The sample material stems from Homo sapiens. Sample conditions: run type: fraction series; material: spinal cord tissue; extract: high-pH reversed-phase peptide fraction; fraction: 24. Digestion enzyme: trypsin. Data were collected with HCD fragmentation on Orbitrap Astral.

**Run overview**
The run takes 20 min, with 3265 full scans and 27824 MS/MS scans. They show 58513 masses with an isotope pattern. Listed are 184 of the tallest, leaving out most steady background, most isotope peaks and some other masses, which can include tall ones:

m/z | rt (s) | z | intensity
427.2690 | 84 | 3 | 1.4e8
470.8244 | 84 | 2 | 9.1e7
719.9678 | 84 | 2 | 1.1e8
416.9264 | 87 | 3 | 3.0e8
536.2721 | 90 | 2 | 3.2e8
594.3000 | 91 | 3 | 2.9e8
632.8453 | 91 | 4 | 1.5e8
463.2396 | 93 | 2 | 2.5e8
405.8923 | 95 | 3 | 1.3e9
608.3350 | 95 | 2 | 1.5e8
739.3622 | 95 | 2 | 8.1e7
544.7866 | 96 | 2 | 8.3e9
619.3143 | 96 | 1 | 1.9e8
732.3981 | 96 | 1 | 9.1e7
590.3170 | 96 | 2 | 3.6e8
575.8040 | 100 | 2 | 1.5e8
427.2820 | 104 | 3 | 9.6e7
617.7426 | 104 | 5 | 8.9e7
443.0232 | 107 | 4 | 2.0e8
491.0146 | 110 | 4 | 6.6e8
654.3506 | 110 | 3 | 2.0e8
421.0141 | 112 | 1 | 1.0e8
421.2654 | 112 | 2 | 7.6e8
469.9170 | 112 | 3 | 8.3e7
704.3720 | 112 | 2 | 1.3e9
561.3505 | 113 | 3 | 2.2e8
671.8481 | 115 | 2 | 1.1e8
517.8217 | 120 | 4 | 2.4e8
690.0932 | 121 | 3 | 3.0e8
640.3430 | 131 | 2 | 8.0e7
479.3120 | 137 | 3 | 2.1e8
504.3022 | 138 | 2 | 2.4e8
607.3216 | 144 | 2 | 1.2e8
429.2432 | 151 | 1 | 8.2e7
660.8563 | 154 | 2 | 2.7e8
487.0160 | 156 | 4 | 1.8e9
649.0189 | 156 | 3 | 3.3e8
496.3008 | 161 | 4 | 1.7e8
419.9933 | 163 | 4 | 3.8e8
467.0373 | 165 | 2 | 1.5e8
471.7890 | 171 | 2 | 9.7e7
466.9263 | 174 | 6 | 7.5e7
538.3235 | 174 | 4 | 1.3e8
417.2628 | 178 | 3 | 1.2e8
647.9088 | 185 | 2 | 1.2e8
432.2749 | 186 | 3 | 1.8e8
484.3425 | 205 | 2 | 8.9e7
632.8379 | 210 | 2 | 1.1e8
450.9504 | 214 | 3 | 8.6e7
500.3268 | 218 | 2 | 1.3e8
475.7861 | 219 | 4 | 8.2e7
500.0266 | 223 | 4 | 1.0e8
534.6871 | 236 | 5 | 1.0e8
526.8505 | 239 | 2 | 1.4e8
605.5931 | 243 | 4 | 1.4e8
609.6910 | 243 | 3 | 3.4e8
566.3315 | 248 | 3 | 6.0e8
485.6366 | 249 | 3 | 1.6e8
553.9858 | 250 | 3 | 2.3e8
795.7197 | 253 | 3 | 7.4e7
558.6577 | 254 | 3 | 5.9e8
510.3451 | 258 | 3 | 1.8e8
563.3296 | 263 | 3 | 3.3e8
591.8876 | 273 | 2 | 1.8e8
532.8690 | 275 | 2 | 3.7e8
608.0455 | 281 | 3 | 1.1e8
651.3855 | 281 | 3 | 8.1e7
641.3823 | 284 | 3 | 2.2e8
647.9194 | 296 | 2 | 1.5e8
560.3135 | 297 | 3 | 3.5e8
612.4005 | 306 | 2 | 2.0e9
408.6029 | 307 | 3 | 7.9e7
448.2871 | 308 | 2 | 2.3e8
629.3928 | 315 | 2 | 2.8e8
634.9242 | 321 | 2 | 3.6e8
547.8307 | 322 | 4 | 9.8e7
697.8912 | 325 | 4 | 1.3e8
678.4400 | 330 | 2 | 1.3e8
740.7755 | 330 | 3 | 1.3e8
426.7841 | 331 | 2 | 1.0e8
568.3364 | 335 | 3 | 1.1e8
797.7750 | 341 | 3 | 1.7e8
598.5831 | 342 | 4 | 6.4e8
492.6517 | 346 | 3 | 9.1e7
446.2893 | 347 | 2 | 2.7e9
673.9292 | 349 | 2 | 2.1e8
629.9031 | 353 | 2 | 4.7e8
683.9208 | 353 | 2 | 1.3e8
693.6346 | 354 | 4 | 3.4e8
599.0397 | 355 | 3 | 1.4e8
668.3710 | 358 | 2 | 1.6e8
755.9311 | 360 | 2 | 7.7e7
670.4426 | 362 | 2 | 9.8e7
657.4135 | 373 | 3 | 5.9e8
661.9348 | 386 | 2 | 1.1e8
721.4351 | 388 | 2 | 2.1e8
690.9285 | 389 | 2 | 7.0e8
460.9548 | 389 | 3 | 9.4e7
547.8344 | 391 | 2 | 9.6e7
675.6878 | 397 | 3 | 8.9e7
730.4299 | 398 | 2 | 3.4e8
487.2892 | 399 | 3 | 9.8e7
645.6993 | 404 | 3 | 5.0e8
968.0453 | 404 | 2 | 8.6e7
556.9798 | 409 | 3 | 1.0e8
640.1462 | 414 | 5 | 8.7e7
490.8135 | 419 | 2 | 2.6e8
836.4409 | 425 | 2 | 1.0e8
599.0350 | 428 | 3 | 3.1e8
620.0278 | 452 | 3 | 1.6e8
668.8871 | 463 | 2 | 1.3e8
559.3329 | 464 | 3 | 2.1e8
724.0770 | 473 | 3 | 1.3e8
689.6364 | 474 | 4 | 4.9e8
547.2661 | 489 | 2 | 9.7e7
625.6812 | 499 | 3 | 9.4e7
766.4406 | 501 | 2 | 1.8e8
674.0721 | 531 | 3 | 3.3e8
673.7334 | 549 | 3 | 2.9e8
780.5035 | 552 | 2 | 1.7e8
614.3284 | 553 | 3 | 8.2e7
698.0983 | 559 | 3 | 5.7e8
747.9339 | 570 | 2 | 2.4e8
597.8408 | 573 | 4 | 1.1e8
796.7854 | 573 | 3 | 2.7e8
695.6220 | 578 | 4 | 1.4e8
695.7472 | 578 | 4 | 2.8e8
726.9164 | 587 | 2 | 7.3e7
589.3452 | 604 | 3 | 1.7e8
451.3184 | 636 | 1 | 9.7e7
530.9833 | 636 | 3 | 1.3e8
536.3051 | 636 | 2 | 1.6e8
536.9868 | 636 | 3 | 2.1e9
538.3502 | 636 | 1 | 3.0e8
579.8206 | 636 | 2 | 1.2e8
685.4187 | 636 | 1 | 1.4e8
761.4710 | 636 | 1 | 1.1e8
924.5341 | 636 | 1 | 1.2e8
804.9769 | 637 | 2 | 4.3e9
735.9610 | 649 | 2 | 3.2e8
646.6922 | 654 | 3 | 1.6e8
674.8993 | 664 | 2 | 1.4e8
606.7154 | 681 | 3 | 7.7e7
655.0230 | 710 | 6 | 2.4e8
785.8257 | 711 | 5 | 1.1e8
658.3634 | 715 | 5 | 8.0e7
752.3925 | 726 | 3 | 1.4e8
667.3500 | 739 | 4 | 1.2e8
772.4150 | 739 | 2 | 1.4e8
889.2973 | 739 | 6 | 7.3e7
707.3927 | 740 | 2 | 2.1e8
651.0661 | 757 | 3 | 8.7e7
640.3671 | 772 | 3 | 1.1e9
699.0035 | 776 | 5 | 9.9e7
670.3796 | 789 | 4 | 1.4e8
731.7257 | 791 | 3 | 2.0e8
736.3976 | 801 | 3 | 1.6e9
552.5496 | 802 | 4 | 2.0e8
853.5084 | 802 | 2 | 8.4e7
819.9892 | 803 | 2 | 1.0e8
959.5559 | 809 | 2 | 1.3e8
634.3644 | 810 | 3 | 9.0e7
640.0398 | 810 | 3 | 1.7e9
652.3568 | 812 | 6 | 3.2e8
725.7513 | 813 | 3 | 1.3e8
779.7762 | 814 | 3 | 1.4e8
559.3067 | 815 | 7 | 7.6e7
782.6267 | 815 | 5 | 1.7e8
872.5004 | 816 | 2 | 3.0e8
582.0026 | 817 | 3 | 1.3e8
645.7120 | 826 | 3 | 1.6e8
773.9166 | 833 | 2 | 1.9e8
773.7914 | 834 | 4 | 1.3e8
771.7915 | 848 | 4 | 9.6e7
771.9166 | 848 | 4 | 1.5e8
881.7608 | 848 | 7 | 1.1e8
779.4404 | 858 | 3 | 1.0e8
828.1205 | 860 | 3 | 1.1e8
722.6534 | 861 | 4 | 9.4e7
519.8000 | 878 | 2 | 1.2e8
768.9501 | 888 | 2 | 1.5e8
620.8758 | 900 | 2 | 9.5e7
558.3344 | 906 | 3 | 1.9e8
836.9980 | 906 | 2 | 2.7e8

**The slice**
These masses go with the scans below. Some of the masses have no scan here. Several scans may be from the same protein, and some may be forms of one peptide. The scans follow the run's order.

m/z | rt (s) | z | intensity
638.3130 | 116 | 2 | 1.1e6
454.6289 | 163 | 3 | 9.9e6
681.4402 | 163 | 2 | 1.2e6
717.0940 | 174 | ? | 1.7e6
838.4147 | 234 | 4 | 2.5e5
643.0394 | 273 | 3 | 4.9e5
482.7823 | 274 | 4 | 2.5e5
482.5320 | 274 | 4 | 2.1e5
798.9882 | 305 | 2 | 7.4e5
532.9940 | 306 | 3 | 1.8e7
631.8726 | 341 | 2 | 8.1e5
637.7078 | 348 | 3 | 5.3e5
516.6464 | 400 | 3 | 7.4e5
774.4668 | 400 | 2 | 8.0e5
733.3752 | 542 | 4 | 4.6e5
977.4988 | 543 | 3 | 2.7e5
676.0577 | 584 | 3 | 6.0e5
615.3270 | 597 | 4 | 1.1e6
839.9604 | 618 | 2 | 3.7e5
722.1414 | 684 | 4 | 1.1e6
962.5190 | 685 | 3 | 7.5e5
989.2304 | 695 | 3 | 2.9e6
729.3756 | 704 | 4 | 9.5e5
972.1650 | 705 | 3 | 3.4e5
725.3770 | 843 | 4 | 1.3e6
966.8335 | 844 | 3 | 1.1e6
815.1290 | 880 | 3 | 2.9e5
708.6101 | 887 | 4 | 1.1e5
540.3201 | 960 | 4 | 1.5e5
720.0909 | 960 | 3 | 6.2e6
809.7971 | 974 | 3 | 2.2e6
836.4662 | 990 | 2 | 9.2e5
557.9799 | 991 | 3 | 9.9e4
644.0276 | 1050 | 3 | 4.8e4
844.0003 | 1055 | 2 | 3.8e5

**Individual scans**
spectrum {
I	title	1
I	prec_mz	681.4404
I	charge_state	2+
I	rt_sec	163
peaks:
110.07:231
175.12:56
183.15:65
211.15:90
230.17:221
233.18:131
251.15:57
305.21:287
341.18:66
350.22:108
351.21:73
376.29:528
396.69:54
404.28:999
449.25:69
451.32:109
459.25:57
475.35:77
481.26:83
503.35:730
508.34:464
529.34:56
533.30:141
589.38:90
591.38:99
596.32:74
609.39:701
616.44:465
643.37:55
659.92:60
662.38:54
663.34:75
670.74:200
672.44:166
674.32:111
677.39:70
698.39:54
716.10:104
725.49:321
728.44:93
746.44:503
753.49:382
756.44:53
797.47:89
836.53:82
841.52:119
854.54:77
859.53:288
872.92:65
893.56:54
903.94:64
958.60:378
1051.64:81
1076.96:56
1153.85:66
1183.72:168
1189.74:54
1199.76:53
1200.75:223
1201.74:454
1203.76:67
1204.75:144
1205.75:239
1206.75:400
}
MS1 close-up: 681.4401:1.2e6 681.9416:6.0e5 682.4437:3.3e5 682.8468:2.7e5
Leading candidate: (tmtpro)-VVLHTGK(tmtpro)
Match confidence: firm, 99%
Assignments:
451.32 y1
508.34 y2
609.39 y3
746.44 y4
859.53 y5
958.60 y6
404.28 b1
503.35 b2
616.44 b3
753.49 b4
854.54 b5
591.38 y3-H2O
728.44 y4-H2O
841.52 y5-H2O
836.53 b5-H2O
893.56 b6-H2O
376.29 a1
475.35 a2
725.49 a4
672.44 p-H2O 2+
251.15 int LH
350.22 int VLH
110.07 H immonium
305.21 cleaved tag

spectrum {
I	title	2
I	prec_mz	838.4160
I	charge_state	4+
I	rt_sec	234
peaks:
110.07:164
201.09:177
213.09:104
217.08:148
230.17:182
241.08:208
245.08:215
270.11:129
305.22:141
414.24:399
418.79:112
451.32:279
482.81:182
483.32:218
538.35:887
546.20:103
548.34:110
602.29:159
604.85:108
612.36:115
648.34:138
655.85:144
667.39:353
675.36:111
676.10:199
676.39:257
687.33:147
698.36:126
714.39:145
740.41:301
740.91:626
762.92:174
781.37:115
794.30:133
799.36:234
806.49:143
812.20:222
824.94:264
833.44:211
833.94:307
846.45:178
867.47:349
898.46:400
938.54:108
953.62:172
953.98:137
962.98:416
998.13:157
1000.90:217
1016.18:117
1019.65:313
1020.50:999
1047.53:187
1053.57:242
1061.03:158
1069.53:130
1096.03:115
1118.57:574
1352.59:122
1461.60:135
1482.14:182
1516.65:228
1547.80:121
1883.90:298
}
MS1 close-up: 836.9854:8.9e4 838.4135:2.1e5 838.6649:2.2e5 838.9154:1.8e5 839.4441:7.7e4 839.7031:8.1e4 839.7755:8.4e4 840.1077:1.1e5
Leading candidate: (tmtpro)-K(tmtpro)VEEEQEADEEDVSEEEAESK(tmtpro)
Match confidence: firm, 99%
Assignments:
451.32 y1
538.35 y2
667.39 y3
867.47 y5
418.79 b2 2+
483.32 b3 2+
612.36 b5 2+
676.39 b6 2+
740.91 b7 2+
833.94 b9 2+
898.46 b10 2+
962.98 b11 2+
1020.50 b12 2+
824.94 b9-H2O 2+
953.98 b11-H2O 2+
1061.03 b13-H2O 2+
201.09 int EA
217.08 int SE
245.08 int DE
305.22 cleaved tag

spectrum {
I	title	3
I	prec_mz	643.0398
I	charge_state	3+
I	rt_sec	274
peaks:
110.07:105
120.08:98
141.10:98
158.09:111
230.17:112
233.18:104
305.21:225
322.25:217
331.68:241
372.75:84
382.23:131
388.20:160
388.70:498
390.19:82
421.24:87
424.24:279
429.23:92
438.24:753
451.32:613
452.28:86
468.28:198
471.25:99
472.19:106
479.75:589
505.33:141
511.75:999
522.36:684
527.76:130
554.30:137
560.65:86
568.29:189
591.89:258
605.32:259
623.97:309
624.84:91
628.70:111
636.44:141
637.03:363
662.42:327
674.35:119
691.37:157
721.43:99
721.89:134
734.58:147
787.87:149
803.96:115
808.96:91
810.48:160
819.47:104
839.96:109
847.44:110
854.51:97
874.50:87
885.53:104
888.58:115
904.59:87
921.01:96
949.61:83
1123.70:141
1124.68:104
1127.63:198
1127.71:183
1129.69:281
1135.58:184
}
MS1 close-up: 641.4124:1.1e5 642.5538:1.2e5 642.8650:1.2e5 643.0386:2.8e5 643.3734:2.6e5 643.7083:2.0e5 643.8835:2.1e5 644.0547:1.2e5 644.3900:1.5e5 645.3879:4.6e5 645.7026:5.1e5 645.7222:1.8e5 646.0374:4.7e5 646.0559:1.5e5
Leading candidate: (tmtpro)-YHGNVM(ox)LLRAK(tmtpro) with an M+1 precursor
Match confidence: good, 90%
Assignments:
451.32 y1
522.36 y2
468.28 b1
331.68 b3 2+
388.70 b4 2+
438.24 b5 2+
511.75 b6 2+
1135.58 b7
568.29 b7 2+
624.84 b8 2+
505.33 y2-NH3
429.23 b5-H2O 2+
637.03 p-NH3 3+
110.07 H immonium
305.21 cleaved tag

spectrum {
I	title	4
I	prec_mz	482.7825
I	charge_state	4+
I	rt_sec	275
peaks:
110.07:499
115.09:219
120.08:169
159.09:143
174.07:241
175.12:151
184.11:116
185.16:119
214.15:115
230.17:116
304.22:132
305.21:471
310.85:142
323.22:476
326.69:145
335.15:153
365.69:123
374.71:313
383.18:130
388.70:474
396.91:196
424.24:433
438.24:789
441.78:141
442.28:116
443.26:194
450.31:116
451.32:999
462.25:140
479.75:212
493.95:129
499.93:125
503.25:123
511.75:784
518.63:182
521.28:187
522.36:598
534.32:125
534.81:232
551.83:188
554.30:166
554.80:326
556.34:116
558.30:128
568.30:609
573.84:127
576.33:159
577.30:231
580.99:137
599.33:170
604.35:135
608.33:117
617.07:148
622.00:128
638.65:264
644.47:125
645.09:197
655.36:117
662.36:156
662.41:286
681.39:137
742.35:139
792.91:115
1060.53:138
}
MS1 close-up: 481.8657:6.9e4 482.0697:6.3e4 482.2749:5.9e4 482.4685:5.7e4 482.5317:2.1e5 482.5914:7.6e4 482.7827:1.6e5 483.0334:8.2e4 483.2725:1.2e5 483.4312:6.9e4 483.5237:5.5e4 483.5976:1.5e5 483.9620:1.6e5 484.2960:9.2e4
Leading candidate: (tmtpro)-YHGNVM(ox)LLRAK(tmtpro) with an M+2 precursor
Match confidence: good, 85%
Assignments:
451.32 y1
522.36 y2
662.36 b3
388.70 b4 2+
438.24 b5 2+
511.75 b6 2+
568.30 b7 2+
503.25 b6-NH3 2+
110.07 H immonium
305.21 cleaved tag

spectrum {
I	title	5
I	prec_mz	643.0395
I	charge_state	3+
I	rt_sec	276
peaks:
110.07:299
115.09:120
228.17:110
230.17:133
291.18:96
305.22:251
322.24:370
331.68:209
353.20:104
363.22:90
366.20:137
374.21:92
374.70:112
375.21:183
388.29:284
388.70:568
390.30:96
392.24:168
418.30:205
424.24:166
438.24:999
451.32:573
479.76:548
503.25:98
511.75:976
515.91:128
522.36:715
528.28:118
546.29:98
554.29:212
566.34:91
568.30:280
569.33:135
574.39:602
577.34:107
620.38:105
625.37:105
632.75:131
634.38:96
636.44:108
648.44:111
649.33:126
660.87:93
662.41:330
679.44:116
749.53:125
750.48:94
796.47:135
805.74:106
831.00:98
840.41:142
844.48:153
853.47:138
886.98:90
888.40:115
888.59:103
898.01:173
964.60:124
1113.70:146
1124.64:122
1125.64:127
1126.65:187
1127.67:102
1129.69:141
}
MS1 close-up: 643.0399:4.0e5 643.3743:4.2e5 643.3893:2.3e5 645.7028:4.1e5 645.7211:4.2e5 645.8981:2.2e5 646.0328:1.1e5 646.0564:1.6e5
Leading candidate: (tmtpro)-YHGNVM(ox)LLRAK(tmtpro) with an M+1 precursor
Match confidence: good, 85%
Assignments:
451.32 y1
522.36 y2
331.68 b3 2+
388.70 b4 2+
438.24 b5 2+
511.75 b6 2+
568.30 b7 2+
503.25 b6-NH3 2+
577.34 a2
374.21 int M(ox)LL
110.07 H immonium
305.22 cleaved tag

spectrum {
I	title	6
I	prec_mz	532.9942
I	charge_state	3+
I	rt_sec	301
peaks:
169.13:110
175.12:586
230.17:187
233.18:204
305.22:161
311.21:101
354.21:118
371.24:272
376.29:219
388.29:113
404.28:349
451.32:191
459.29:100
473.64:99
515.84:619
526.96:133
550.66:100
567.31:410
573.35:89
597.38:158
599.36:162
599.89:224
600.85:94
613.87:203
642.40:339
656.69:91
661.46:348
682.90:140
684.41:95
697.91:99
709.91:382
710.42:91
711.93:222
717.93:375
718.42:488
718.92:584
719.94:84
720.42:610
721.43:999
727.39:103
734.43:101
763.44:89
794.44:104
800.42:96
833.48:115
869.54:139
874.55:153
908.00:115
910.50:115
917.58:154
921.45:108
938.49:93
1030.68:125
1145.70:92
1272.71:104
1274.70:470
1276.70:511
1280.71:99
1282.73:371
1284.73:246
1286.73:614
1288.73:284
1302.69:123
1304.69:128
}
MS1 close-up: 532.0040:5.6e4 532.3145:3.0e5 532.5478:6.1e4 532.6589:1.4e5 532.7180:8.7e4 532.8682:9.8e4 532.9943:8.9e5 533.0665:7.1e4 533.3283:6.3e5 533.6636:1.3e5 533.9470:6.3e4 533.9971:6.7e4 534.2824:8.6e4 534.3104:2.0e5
Leading candidate: (tmtpro)-FDLNK(tmtpro)PVR
Match confidence: firm, 99%
Assignments:
175.12 y1
371.24 y3
917.58 y5
459.29 y5 2+
1030.68 y6
515.84 y6 2+
1145.70 y7
573.35 y7 2+
567.31 b2
794.44 b4
613.87 b5 2+
711.93 b7 2+
354.21 y3-NH3

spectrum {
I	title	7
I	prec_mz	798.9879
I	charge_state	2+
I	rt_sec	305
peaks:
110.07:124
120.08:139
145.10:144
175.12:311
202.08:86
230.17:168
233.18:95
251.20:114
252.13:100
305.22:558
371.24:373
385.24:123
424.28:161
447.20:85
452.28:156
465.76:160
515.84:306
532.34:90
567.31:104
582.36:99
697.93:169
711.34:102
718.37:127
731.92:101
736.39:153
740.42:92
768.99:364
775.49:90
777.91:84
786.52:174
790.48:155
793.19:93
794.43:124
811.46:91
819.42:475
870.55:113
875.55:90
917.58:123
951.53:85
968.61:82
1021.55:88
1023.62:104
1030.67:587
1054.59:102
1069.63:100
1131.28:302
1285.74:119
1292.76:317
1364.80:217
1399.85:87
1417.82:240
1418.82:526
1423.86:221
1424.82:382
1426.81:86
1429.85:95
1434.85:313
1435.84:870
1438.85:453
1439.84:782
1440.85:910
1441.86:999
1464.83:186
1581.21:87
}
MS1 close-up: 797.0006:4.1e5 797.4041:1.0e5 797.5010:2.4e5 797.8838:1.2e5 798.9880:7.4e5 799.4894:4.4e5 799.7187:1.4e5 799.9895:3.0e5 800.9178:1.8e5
Same neutral mass as scan 6, at another charge and at about the same time. The peaks in common include that scan's b2, b4, y1, y3, y5, y6 and y6 2+.
Leading candidate: (tmtpro)-FDLNK(tmtpro)PVR
Match confidence: firm, 99%
Assignments:
175.12 y1
371.24 y3
917.58 y5
1030.67 y6
515.84 y6 2+
452.28 b1
567.31 b2
794.43 b4
786.52 y4-NH3
424.28 a1
790.48 p-NH3 2+
120.08 F immonium
305.22 cleaved tag

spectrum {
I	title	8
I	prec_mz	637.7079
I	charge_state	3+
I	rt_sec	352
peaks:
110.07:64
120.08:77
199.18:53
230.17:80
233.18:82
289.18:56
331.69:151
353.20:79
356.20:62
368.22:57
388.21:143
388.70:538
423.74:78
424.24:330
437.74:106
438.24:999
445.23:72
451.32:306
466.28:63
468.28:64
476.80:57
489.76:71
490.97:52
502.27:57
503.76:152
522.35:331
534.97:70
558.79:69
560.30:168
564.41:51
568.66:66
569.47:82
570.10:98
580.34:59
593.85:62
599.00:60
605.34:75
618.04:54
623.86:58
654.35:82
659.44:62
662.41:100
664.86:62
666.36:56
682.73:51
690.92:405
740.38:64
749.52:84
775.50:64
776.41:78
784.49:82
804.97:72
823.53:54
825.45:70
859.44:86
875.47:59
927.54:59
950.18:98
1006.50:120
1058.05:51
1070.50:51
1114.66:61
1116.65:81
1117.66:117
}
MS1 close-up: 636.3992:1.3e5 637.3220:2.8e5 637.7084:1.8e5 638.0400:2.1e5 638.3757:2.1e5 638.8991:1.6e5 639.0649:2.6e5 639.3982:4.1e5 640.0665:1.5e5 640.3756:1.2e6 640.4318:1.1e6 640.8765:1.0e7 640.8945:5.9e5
Leading candidate: (tmtpro)-YHGNVMLLRAK(tmtpro) with an M+1 precursor
Match confidence: good, 90%
Assignments:
451.32 y1
522.35 y2
468.28 b1
605.34 b2
331.69 b3 2+
776.41 b4
388.70 b4 2+
875.47 b5
438.24 b5 2+
1006.50 b6
503.76 b6 2+
560.30 b7 2+
110.07 H immonium

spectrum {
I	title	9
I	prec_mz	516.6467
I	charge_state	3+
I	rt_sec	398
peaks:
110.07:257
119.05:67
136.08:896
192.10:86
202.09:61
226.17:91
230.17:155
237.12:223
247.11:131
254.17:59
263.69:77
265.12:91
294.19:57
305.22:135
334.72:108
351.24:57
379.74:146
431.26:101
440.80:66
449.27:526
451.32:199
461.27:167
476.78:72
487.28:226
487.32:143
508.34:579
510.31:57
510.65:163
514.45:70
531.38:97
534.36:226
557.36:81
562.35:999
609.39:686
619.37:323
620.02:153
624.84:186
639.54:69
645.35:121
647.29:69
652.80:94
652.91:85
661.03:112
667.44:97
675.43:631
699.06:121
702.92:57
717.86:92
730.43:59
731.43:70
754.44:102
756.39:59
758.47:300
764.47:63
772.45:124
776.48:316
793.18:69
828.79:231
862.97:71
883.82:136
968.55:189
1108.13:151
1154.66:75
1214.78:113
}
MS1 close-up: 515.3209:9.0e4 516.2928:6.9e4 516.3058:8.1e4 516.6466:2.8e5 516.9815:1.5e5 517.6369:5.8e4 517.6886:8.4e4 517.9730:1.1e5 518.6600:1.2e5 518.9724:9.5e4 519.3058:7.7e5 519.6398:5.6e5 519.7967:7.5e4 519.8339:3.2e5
Leading candidate: (tmtpro)-SGLLTYTGK(tmtpro)
Match confidence: firm, 99%
Assignments:
451.32 y1
508.34 y2
609.39 y3
772.45 y4
449.27 b2
562.35 b3
675.43 b4
776.48 b5
754.44 y4-H2O
431.26 b2-H2O
758.47 b5-H2O
534.36 a3
510.65 p-H2O 3+
237.12 int TY-CO
247.11 int TY-H2O
265.12 int TY
136.08 Y immonium
305.22 cleaved tag

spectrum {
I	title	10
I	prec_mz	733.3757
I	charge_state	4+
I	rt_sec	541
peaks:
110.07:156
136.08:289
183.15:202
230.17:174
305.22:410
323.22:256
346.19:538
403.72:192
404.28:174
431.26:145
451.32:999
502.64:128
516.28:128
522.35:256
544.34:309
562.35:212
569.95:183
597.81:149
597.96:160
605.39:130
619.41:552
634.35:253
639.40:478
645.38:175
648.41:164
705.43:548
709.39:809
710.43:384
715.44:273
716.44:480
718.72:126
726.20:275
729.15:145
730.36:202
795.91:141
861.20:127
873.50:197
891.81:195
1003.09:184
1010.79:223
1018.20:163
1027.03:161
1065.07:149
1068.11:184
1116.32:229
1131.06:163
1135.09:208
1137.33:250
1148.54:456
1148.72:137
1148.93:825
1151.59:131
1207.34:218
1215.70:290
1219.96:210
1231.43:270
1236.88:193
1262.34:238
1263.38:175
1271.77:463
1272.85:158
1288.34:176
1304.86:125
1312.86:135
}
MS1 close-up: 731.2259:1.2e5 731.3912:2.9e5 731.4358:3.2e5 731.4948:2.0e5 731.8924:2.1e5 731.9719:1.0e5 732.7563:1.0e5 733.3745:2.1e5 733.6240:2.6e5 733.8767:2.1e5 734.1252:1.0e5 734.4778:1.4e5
Leading candidate: (tmtpro)-VASM(ox)PLISSTC(cam)DM(ox)VSAAYASTK(tmtpro)
Match confidence: good, 90%
Assignments:
451.32 y1
639.40 y3
710.43 y4
873.50 y5
404.28 b1
562.35 b3
709.39 b4
544.34 b3-H2O
136.08 Y immonium
305.22 cleaved tag

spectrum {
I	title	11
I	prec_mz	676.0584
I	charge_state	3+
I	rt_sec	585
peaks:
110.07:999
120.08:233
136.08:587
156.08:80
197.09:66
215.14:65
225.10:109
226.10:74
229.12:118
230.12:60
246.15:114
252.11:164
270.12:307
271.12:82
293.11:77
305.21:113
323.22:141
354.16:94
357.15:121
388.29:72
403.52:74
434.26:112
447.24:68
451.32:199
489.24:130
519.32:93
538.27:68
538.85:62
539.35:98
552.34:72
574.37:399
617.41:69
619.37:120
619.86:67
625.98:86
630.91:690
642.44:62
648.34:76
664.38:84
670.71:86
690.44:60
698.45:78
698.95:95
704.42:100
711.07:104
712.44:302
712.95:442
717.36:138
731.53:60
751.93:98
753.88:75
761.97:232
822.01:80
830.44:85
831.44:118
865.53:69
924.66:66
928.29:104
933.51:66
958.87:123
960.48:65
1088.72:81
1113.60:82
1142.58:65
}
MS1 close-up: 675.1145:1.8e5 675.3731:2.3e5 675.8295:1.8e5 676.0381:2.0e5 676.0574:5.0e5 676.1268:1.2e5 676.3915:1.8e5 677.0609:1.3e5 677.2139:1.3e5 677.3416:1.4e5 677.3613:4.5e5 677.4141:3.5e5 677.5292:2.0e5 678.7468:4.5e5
Leading candidate: (tmtpro)-EK(tmtpro)PLALYVFSHN
Match confidence: firm, 99%
Assignments:
270.12 y2
357.15 y3
538.85 b4 2+
574.37 b5 2+
630.91 b6 2+
712.44 b7 2+
761.97 b8 2+
252.11 y2-H2O
225.10 int SH
110.07 H immonium
120.08 F immonium
136.08 Y immonium
305.21 cleaved tag
712.95 b7 2+ 13C

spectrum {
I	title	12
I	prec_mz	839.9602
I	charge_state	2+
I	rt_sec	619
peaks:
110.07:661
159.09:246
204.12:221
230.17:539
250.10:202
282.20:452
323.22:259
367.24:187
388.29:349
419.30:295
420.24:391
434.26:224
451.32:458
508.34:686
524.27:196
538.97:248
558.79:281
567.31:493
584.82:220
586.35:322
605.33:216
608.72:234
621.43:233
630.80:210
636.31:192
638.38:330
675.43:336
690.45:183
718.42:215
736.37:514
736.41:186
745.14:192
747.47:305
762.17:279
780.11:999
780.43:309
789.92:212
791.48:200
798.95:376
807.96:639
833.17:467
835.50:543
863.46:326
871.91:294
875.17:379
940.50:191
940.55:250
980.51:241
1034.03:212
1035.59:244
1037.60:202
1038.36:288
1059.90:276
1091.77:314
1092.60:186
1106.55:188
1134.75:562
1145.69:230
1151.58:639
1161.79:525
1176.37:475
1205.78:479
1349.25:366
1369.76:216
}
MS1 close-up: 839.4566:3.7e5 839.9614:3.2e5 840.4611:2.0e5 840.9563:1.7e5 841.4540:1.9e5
Leading candidate: (tmtpro)-DFVNM(ox)MLGK(tmtpro)
Match confidence: fair, 70%
Competing matches: (tmtpro)-DFVNMM(ox)LGK(tmtpro) (speculative, 20%)
The fragments leave the site open.
Assignments under the best match:
451.32 y1
508.34 y2
621.43 y3
420.24 b1
567.31 b2
780.43 b4
835.50 y5-CH4SO
863.46 b5-CH4SO

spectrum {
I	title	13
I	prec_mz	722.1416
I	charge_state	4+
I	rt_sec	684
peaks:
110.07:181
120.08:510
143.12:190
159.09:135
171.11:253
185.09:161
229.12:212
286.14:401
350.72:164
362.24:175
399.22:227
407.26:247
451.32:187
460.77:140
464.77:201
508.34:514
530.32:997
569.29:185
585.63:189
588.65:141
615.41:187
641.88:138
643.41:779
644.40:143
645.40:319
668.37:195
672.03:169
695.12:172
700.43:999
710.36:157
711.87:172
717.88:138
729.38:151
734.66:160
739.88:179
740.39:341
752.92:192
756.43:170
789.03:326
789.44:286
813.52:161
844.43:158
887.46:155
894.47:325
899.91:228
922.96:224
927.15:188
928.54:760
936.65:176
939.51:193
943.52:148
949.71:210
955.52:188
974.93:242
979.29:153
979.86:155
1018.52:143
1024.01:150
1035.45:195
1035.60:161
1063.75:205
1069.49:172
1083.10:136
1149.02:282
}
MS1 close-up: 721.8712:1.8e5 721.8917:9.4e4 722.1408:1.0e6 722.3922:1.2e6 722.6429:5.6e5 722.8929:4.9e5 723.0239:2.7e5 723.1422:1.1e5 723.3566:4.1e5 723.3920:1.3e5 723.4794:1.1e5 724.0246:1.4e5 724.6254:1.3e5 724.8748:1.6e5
Leading candidate: (tmtpro)-GPAIGIDLGTTYSC(cam)VGVFQHGK(tmtpro)
Match confidence: firm, 99%
Assignments:
451.32 y1
508.34 y2
645.40 y3
460.77 y5 2+
668.37 y9 2+
711.87 y10 2+
894.47 y13 2+
922.96 y14 2+
729.38 y17 3+
362.24 b1
530.32 b3
643.41 b4
700.43 b5
813.52 b6
928.54 b7
756.43 y4-NH3
615.41 a4
717.88 p-NH3 4+
143.12 int IG-CO
171.11 int IG
229.12 int ID
286.14 int GID
399.22 int IGID
110.07 H immonium
120.08 F immonium

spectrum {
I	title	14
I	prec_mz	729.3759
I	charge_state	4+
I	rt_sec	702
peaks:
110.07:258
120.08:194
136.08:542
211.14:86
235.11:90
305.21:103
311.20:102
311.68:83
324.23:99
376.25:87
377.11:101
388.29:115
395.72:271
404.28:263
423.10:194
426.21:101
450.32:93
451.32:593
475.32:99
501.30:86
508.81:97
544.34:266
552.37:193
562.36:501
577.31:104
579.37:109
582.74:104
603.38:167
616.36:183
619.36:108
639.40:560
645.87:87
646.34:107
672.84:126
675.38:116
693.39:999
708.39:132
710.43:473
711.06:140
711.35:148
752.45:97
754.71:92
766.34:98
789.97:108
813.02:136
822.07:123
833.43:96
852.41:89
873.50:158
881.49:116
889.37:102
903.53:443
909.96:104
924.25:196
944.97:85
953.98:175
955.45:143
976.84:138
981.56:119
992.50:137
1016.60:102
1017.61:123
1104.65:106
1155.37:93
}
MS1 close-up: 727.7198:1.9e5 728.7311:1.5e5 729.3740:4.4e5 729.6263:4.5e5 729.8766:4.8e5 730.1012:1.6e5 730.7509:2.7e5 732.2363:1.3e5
Relative to scan 10, the neutral mass is about 16.00 Da lighter. The peaks in common include scan 10's b1, b3, y1, y3, y4 and y5. Shifted by that mass: scan 10's b4 to 693.39.
Leading candidate: (tmtpro)-VASMPLISSTC(cam)DM(ox)VSAAYASTK(tmtpro)
Match confidence: firm, 99%
Assignments:
451.32 y1
552.37 y2
639.40 y3
710.43 y4
873.50 y5
404.28 b1
475.32 b2
562.36 b3
693.39 b4
903.53 b6
1016.60 b7
311.20 y3-H2O 2+
544.34 b3-H2O
675.38 b4-H2O
211.14 int PL
235.11 int AY
324.23 int PLI
377.11 int TC(cam)D
423.10 int C(cam)DM(ox)
136.08 Y immonium
305.21 cleaved tag
1017.61 b7 13C

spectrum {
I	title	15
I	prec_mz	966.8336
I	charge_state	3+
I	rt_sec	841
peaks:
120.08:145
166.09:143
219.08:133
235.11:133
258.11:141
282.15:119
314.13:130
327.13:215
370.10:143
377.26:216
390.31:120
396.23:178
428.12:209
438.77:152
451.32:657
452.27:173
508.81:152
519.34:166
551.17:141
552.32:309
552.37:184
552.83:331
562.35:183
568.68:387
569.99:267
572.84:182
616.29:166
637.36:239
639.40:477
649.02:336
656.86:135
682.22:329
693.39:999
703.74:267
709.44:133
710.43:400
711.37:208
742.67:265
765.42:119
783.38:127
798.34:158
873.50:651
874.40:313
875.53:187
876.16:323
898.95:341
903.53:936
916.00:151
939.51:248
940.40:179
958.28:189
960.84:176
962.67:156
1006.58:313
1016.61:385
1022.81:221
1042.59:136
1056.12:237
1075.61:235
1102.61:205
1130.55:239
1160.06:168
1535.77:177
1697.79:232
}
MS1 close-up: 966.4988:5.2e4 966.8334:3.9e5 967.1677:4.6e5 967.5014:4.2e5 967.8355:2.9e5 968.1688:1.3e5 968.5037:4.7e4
Relative to scan 14, the neutral mass is about 16.00 Da lighter. The peaks in common include that scan's b4, b6, b7, y1, y2, y3, y4 and y5.
Leading candidate: (tmtpro)-VASMPLISSTC(cam)DMVSAAYASTK(tmtpro)
Match confidence: good, 90%
Assignments:
451.32 y1
552.37 y2
639.40 y3
710.43 y4
873.50 y5
1102.61 y8
562.35 b3
693.39 b4
903.53 b6
1016.61 b7
1160.06 y19-H2O 2+
875.53 a6
960.84 p-H2O 3+

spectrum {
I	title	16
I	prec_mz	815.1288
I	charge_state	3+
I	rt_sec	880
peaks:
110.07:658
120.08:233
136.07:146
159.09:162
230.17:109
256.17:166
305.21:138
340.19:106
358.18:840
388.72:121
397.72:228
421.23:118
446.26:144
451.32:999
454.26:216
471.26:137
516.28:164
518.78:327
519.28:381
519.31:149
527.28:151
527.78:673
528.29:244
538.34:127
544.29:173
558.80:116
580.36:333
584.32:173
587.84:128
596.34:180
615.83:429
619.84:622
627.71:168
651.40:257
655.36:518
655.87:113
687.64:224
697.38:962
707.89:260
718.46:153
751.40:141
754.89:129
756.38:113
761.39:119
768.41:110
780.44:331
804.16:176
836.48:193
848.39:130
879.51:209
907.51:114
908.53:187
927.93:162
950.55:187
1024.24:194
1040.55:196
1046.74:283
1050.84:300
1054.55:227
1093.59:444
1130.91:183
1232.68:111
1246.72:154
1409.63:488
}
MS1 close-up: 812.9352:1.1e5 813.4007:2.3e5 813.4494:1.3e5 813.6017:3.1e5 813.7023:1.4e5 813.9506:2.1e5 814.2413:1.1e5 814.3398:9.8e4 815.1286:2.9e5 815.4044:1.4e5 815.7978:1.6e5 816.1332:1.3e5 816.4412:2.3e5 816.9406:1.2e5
Leading candidate: (tmtpro)-AGYTPIM(ox)LAALAAVEAEK(tmtpro)
Match confidence: firm, 99%
Assignments:
451.32 y1
580.36 y2
651.40 y3
780.44 y4
879.51 y5
950.55 y6
596.34 b3
697.38 b4
907.51 b6
1054.55 b7
256.17 int LAA
358.18 int PIM(ox)
471.26 int PIM(ox)L
136.07 Y immonium
305.21 cleaved tag

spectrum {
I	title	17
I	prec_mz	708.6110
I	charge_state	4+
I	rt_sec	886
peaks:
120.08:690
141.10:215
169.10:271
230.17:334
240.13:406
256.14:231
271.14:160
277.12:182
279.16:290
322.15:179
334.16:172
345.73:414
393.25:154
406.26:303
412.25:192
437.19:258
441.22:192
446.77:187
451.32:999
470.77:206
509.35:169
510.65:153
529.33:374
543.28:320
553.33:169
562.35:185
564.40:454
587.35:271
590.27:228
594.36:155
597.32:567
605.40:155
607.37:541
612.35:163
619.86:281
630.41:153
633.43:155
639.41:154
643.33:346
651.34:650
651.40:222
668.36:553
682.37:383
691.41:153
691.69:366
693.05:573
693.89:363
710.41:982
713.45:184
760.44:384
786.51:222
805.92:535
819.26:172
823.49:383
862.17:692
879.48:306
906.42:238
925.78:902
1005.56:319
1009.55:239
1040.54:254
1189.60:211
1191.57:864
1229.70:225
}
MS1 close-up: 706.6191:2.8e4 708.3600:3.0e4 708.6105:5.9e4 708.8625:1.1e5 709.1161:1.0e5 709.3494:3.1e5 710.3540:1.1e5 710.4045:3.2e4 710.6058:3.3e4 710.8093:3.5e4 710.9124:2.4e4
Leading candidate: (tmtpro)-EYIIEGFENMPAAFM(ox)GM(ox)LK(tmtpro)
Match confidence: fair, 70%
Competing matches: (tmtpro)-EYIIEGFENM(ox)PAAFM(ox)GMLK(tmtpro) (speculative, 10%); (tmtpro)-EYIIEGFENM(ox)PAAFMGM(ox)LK(tmtpro) (speculative, 5%)
The fragments leave the site open.
Assignments under the best match:
451.32 y1
564.40 y2
651.34 y9 2+
597.32 b2
710.41 b3
823.49 b4
1009.55 b6
406.26 a1
240.13 int PAA
437.19 int AAFM(ox)
120.08 F immonium

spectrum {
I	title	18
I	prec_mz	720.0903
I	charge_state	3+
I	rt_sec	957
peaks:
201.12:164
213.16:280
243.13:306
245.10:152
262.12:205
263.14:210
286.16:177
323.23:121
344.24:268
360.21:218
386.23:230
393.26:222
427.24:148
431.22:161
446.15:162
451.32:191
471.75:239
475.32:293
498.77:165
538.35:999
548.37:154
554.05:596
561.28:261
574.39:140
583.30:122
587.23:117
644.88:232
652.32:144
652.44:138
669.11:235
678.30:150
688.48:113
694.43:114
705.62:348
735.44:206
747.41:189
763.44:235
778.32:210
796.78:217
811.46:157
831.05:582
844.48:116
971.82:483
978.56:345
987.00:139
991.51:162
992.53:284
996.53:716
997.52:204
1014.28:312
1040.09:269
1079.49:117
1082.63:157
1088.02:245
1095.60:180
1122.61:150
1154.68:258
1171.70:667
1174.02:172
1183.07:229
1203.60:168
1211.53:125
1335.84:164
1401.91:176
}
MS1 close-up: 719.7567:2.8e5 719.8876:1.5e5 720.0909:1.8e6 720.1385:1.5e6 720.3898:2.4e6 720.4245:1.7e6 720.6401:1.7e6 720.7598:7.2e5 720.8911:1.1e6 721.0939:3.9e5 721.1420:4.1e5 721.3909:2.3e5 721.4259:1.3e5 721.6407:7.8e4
Leading candidate: (tmtpro)-LTTDFNVIVEALSK(tmtpro)
Match confidence: good, 90%
Assignments:
451.32 y1
538.35 y2
996.53 b6
1095.60 b7
811.46 y12-H2O 2+

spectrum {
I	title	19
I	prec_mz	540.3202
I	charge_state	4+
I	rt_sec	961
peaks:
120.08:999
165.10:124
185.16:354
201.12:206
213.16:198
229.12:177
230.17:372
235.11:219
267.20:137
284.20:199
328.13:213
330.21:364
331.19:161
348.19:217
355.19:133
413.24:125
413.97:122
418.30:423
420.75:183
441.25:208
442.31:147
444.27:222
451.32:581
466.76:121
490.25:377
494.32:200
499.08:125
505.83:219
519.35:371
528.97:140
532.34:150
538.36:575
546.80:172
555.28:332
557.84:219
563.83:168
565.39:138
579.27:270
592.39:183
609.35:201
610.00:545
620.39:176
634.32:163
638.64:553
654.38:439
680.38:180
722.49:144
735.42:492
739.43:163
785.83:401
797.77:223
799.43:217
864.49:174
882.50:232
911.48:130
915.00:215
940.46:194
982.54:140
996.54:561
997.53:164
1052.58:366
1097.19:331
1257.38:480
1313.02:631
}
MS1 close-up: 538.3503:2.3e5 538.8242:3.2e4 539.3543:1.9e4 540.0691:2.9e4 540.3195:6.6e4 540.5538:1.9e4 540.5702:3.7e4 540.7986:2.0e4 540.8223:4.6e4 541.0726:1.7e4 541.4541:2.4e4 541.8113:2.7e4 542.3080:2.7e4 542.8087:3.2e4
The same neutral mass as scan 18, at another charge and at about the same time. Recurring here: scan 18's b6, y1 and y2.
Leading candidate: (tmtpro)-LTTDFNVIVEALSK(tmtpro)
Match confidence: firm, 99%
Assignments:
451.32 y1
538.36 y2
722.49 y4
532.34 y7 2+
418.30 b1
519.35 b2
620.39 b3
735.42 b4
882.50 b5
996.54 b6
864.49 b5-H2O
592.39 a3
413.24 int IVEA
120.08 F immonium

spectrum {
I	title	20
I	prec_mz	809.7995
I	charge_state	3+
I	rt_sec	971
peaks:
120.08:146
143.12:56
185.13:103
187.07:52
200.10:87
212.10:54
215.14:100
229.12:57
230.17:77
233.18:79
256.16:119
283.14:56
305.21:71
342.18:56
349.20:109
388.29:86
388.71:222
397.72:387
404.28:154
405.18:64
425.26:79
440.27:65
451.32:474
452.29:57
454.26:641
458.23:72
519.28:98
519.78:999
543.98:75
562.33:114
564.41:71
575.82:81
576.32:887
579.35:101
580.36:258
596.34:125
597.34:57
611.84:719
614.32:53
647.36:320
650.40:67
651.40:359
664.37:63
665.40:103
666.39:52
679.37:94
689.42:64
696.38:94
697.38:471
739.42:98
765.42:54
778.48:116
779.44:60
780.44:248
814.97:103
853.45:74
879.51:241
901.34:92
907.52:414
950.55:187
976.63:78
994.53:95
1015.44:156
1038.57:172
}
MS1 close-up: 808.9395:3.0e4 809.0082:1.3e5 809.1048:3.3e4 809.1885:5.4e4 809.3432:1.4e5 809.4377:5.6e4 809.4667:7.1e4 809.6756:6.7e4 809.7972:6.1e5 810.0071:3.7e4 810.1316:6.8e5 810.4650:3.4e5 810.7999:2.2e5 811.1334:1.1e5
Relative to scan 16, the neutral mass is about 15.99 Da lighter. Shared peaks include scan 16's b4, b6, y1, y2, y3, y4, y5 and y6. Shifted by that mass: that scan's b7 to 1038.57.
Leading candidate: (tmtpro)-AGYTPIMLAALAAVEAEK(tmtpro)
Match confidence: firm, 99%
Assignments:
451.32 y1
580.36 y2
651.40 y3
780.44 y4
879.51 y5
950.55 y6
596.34 b3
697.38 b4
907.52 b6
1038.57 b7
679.37 b4-H2O
256.16 int LAA
342.18 int PIM
597.34 int PIMLAA
305.21 cleaved tag

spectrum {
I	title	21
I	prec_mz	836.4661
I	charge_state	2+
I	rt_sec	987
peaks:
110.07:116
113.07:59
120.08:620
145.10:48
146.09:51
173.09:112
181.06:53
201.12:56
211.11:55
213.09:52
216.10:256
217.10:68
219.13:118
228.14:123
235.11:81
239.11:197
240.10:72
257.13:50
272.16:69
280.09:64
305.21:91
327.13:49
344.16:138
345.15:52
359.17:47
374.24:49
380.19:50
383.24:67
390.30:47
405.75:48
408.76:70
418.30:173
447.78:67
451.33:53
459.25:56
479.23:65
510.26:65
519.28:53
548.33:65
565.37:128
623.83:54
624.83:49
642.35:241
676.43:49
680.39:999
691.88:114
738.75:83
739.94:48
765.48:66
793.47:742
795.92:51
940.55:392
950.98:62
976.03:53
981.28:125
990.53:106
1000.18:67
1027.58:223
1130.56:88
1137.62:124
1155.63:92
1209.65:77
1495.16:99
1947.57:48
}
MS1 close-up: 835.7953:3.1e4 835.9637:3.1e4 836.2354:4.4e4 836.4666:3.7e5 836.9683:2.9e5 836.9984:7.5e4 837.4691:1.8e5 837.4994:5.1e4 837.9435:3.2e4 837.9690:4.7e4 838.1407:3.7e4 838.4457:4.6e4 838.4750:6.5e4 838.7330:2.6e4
Leading candidate: (tmtpro)-LFDIFSQQVATV
Match confidence: firm, 99%
Assignments:
219.13 y2
418.30 b1
565.37 b2
680.39 b3
793.47 b4
940.55 b5
1027.58 b6
1155.63 b7
201.12 y2-H2O
272.16 y3-H2O
1137.62 b7-H2O
390.30 a1
765.48 a4
145.10 int AT-CO
173.09 int AT
216.10 int SQ
217.10 int FS-H2O
235.11 int FS
257.13 int QQ
344.16 int SQQ
120.08 F immonium
305.21 cleaved tag

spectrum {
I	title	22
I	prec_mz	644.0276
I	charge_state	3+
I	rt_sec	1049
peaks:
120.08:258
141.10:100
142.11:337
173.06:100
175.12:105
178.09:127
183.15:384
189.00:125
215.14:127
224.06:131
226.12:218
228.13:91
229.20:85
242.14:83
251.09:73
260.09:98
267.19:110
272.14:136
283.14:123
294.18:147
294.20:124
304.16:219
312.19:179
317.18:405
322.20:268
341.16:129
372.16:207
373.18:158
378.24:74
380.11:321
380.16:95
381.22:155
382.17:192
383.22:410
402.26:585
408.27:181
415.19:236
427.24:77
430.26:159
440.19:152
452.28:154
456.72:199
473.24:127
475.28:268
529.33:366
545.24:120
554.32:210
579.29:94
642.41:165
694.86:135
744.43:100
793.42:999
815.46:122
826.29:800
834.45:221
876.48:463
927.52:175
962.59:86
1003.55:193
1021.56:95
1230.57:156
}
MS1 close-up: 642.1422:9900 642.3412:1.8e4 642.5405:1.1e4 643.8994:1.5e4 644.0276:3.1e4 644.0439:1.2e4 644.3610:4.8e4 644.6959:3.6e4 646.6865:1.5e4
Leading candidate: no confident match

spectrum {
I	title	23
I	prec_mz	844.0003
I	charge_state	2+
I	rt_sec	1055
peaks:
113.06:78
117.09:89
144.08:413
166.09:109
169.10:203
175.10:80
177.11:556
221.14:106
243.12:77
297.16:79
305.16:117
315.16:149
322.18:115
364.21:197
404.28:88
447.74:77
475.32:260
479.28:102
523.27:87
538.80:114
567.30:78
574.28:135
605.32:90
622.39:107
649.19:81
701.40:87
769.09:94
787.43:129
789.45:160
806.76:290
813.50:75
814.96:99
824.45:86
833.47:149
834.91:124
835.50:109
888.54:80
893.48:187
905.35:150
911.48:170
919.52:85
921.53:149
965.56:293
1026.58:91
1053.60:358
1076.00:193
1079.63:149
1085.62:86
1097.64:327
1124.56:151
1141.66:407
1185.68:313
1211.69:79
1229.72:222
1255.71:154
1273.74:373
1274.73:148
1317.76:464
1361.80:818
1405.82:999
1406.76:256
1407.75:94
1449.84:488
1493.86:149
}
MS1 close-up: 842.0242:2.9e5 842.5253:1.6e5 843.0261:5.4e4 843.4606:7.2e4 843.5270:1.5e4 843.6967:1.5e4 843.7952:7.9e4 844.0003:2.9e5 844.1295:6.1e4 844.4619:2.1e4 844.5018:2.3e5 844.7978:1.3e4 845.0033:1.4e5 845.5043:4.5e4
Leading candidate: no reliable match

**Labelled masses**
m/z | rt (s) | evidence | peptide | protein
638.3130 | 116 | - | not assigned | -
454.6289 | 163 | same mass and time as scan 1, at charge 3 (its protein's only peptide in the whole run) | (tmtpro)-VVLHTGK(tmtpro) | HIP1R (rests on one peptide)
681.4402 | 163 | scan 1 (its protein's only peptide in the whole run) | (tmtpro)-VVLHTGK(tmtpro) | HIP1R (rests on one peptide)
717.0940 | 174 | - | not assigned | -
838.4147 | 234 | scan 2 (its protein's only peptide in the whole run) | (tmtpro)-K(tmtpro)VEEEQEADEEDVSEEEAESK(tmtpro) | TMX1 (rests on one peptide)
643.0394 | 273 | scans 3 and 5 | (tmtpro)-YHGNVM(ox)LLRAK(tmtpro) with an M+1 precursor | FASN
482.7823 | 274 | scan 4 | (tmtpro)-YHGNVM(ox)LLRAK(tmtpro) with an M+2 precursor | FASN
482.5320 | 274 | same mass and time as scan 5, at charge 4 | (tmtpro)-YHGNVM(ox)LLRAK(tmtpro) with an M+1 precursor | FASN
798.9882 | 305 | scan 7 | (tmtpro)-FDLNK(tmtpro)PVR | ANKFY1
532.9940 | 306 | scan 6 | (tmtpro)-FDLNK(tmtpro)PVR | ANKFY1
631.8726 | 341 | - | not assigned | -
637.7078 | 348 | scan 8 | (tmtpro)-YHGNVMLLRAK(tmtpro) with an M+1 precursor | FASN
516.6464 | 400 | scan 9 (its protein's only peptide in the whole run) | (tmtpro)-SGLLTYTGK(tmtpro) | CYB5R1 (rests on one peptide)
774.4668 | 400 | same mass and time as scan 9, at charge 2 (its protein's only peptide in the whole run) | (tmtpro)-SGLLTYTGK(tmtpro) | CYB5R1 (rests on one peptide)
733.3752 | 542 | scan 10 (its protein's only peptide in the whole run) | (tmtpro)-VASM(ox)PLISSTC(cam)DM(ox)VSAAYASTK(tmtpro) | PLIN3 (rests on one peptide)
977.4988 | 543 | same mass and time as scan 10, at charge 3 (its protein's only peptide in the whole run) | (tmtpro)-VASM(ox)PLISSTC(cam)DM(ox)VSAAYASTK(tmtpro) | PLIN3 (rests on one peptide)
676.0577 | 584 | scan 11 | (tmtpro)-EK(tmtpro)PLALYVFSHN | ALDH3A2
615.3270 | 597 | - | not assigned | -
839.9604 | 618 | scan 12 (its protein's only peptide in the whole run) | (tmtpro)-DFVNM(ox)MLGK(tmtpro) (site uncertain) | AIF1L (rests on one peptide)
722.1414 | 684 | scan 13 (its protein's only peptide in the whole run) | (tmtpro)-GPAIGIDLGTTYSC(cam)VGVFQHGK(tmtpro) | HSPA2 (rests on one peptide)
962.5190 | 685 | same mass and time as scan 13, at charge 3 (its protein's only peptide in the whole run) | (tmtpro)-GPAIGIDLGTTYSC(cam)VGVFQHGK(tmtpro) | HSPA2 (rests on one peptide)
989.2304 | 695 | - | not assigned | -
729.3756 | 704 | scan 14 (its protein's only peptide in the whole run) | (tmtpro)-VASMPLISSTC(cam)DM(ox)VSAAYASTK(tmtpro) | PLIN3 (rests on one peptide)
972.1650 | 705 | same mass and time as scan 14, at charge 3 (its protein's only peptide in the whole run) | (tmtpro)-VASMPLISSTC(cam)DM(ox)VSAAYASTK(tmtpro) | PLIN3 (rests on one peptide)
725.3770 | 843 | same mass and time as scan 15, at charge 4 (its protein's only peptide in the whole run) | (tmtpro)-VASMPLISSTC(cam)DMVSAAYASTK(tmtpro) | PLIN3 (rests on one peptide)
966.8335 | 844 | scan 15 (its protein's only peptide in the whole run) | (tmtpro)-VASMPLISSTC(cam)DMVSAAYASTK(tmtpro) | PLIN3 (rests on one peptide)
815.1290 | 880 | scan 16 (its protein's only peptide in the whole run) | (tmtpro)-AGYTPIM(ox)LAALAAVEAEK(tmtpro) | KANK1 (rests on one peptide)
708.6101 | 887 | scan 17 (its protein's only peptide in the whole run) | (tmtpro)-EYIIEGFENMPAAFM(ox)GM(ox)LK(tmtpro) (site uncertain) | PTGR1 (rests on one peptide)
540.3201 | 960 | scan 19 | (tmtpro)-LTTDFNVIVEALSK(tmtpro) | SSB
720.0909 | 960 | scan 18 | (tmtpro)-LTTDFNVIVEALSK(tmtpro) | SSB
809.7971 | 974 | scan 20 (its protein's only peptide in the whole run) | (tmtpro)-AGYTPIMLAALAAVEAEK(tmtpro) | KANK1 (rests on one peptide)
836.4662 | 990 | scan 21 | (tmtpro)-LFDIFSQQVATV | VPS35
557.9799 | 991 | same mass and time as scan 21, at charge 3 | (tmtpro)-LFDIFSQQVATV | VPS35
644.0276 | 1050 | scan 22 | not assigned | -
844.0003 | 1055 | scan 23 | not assigned | -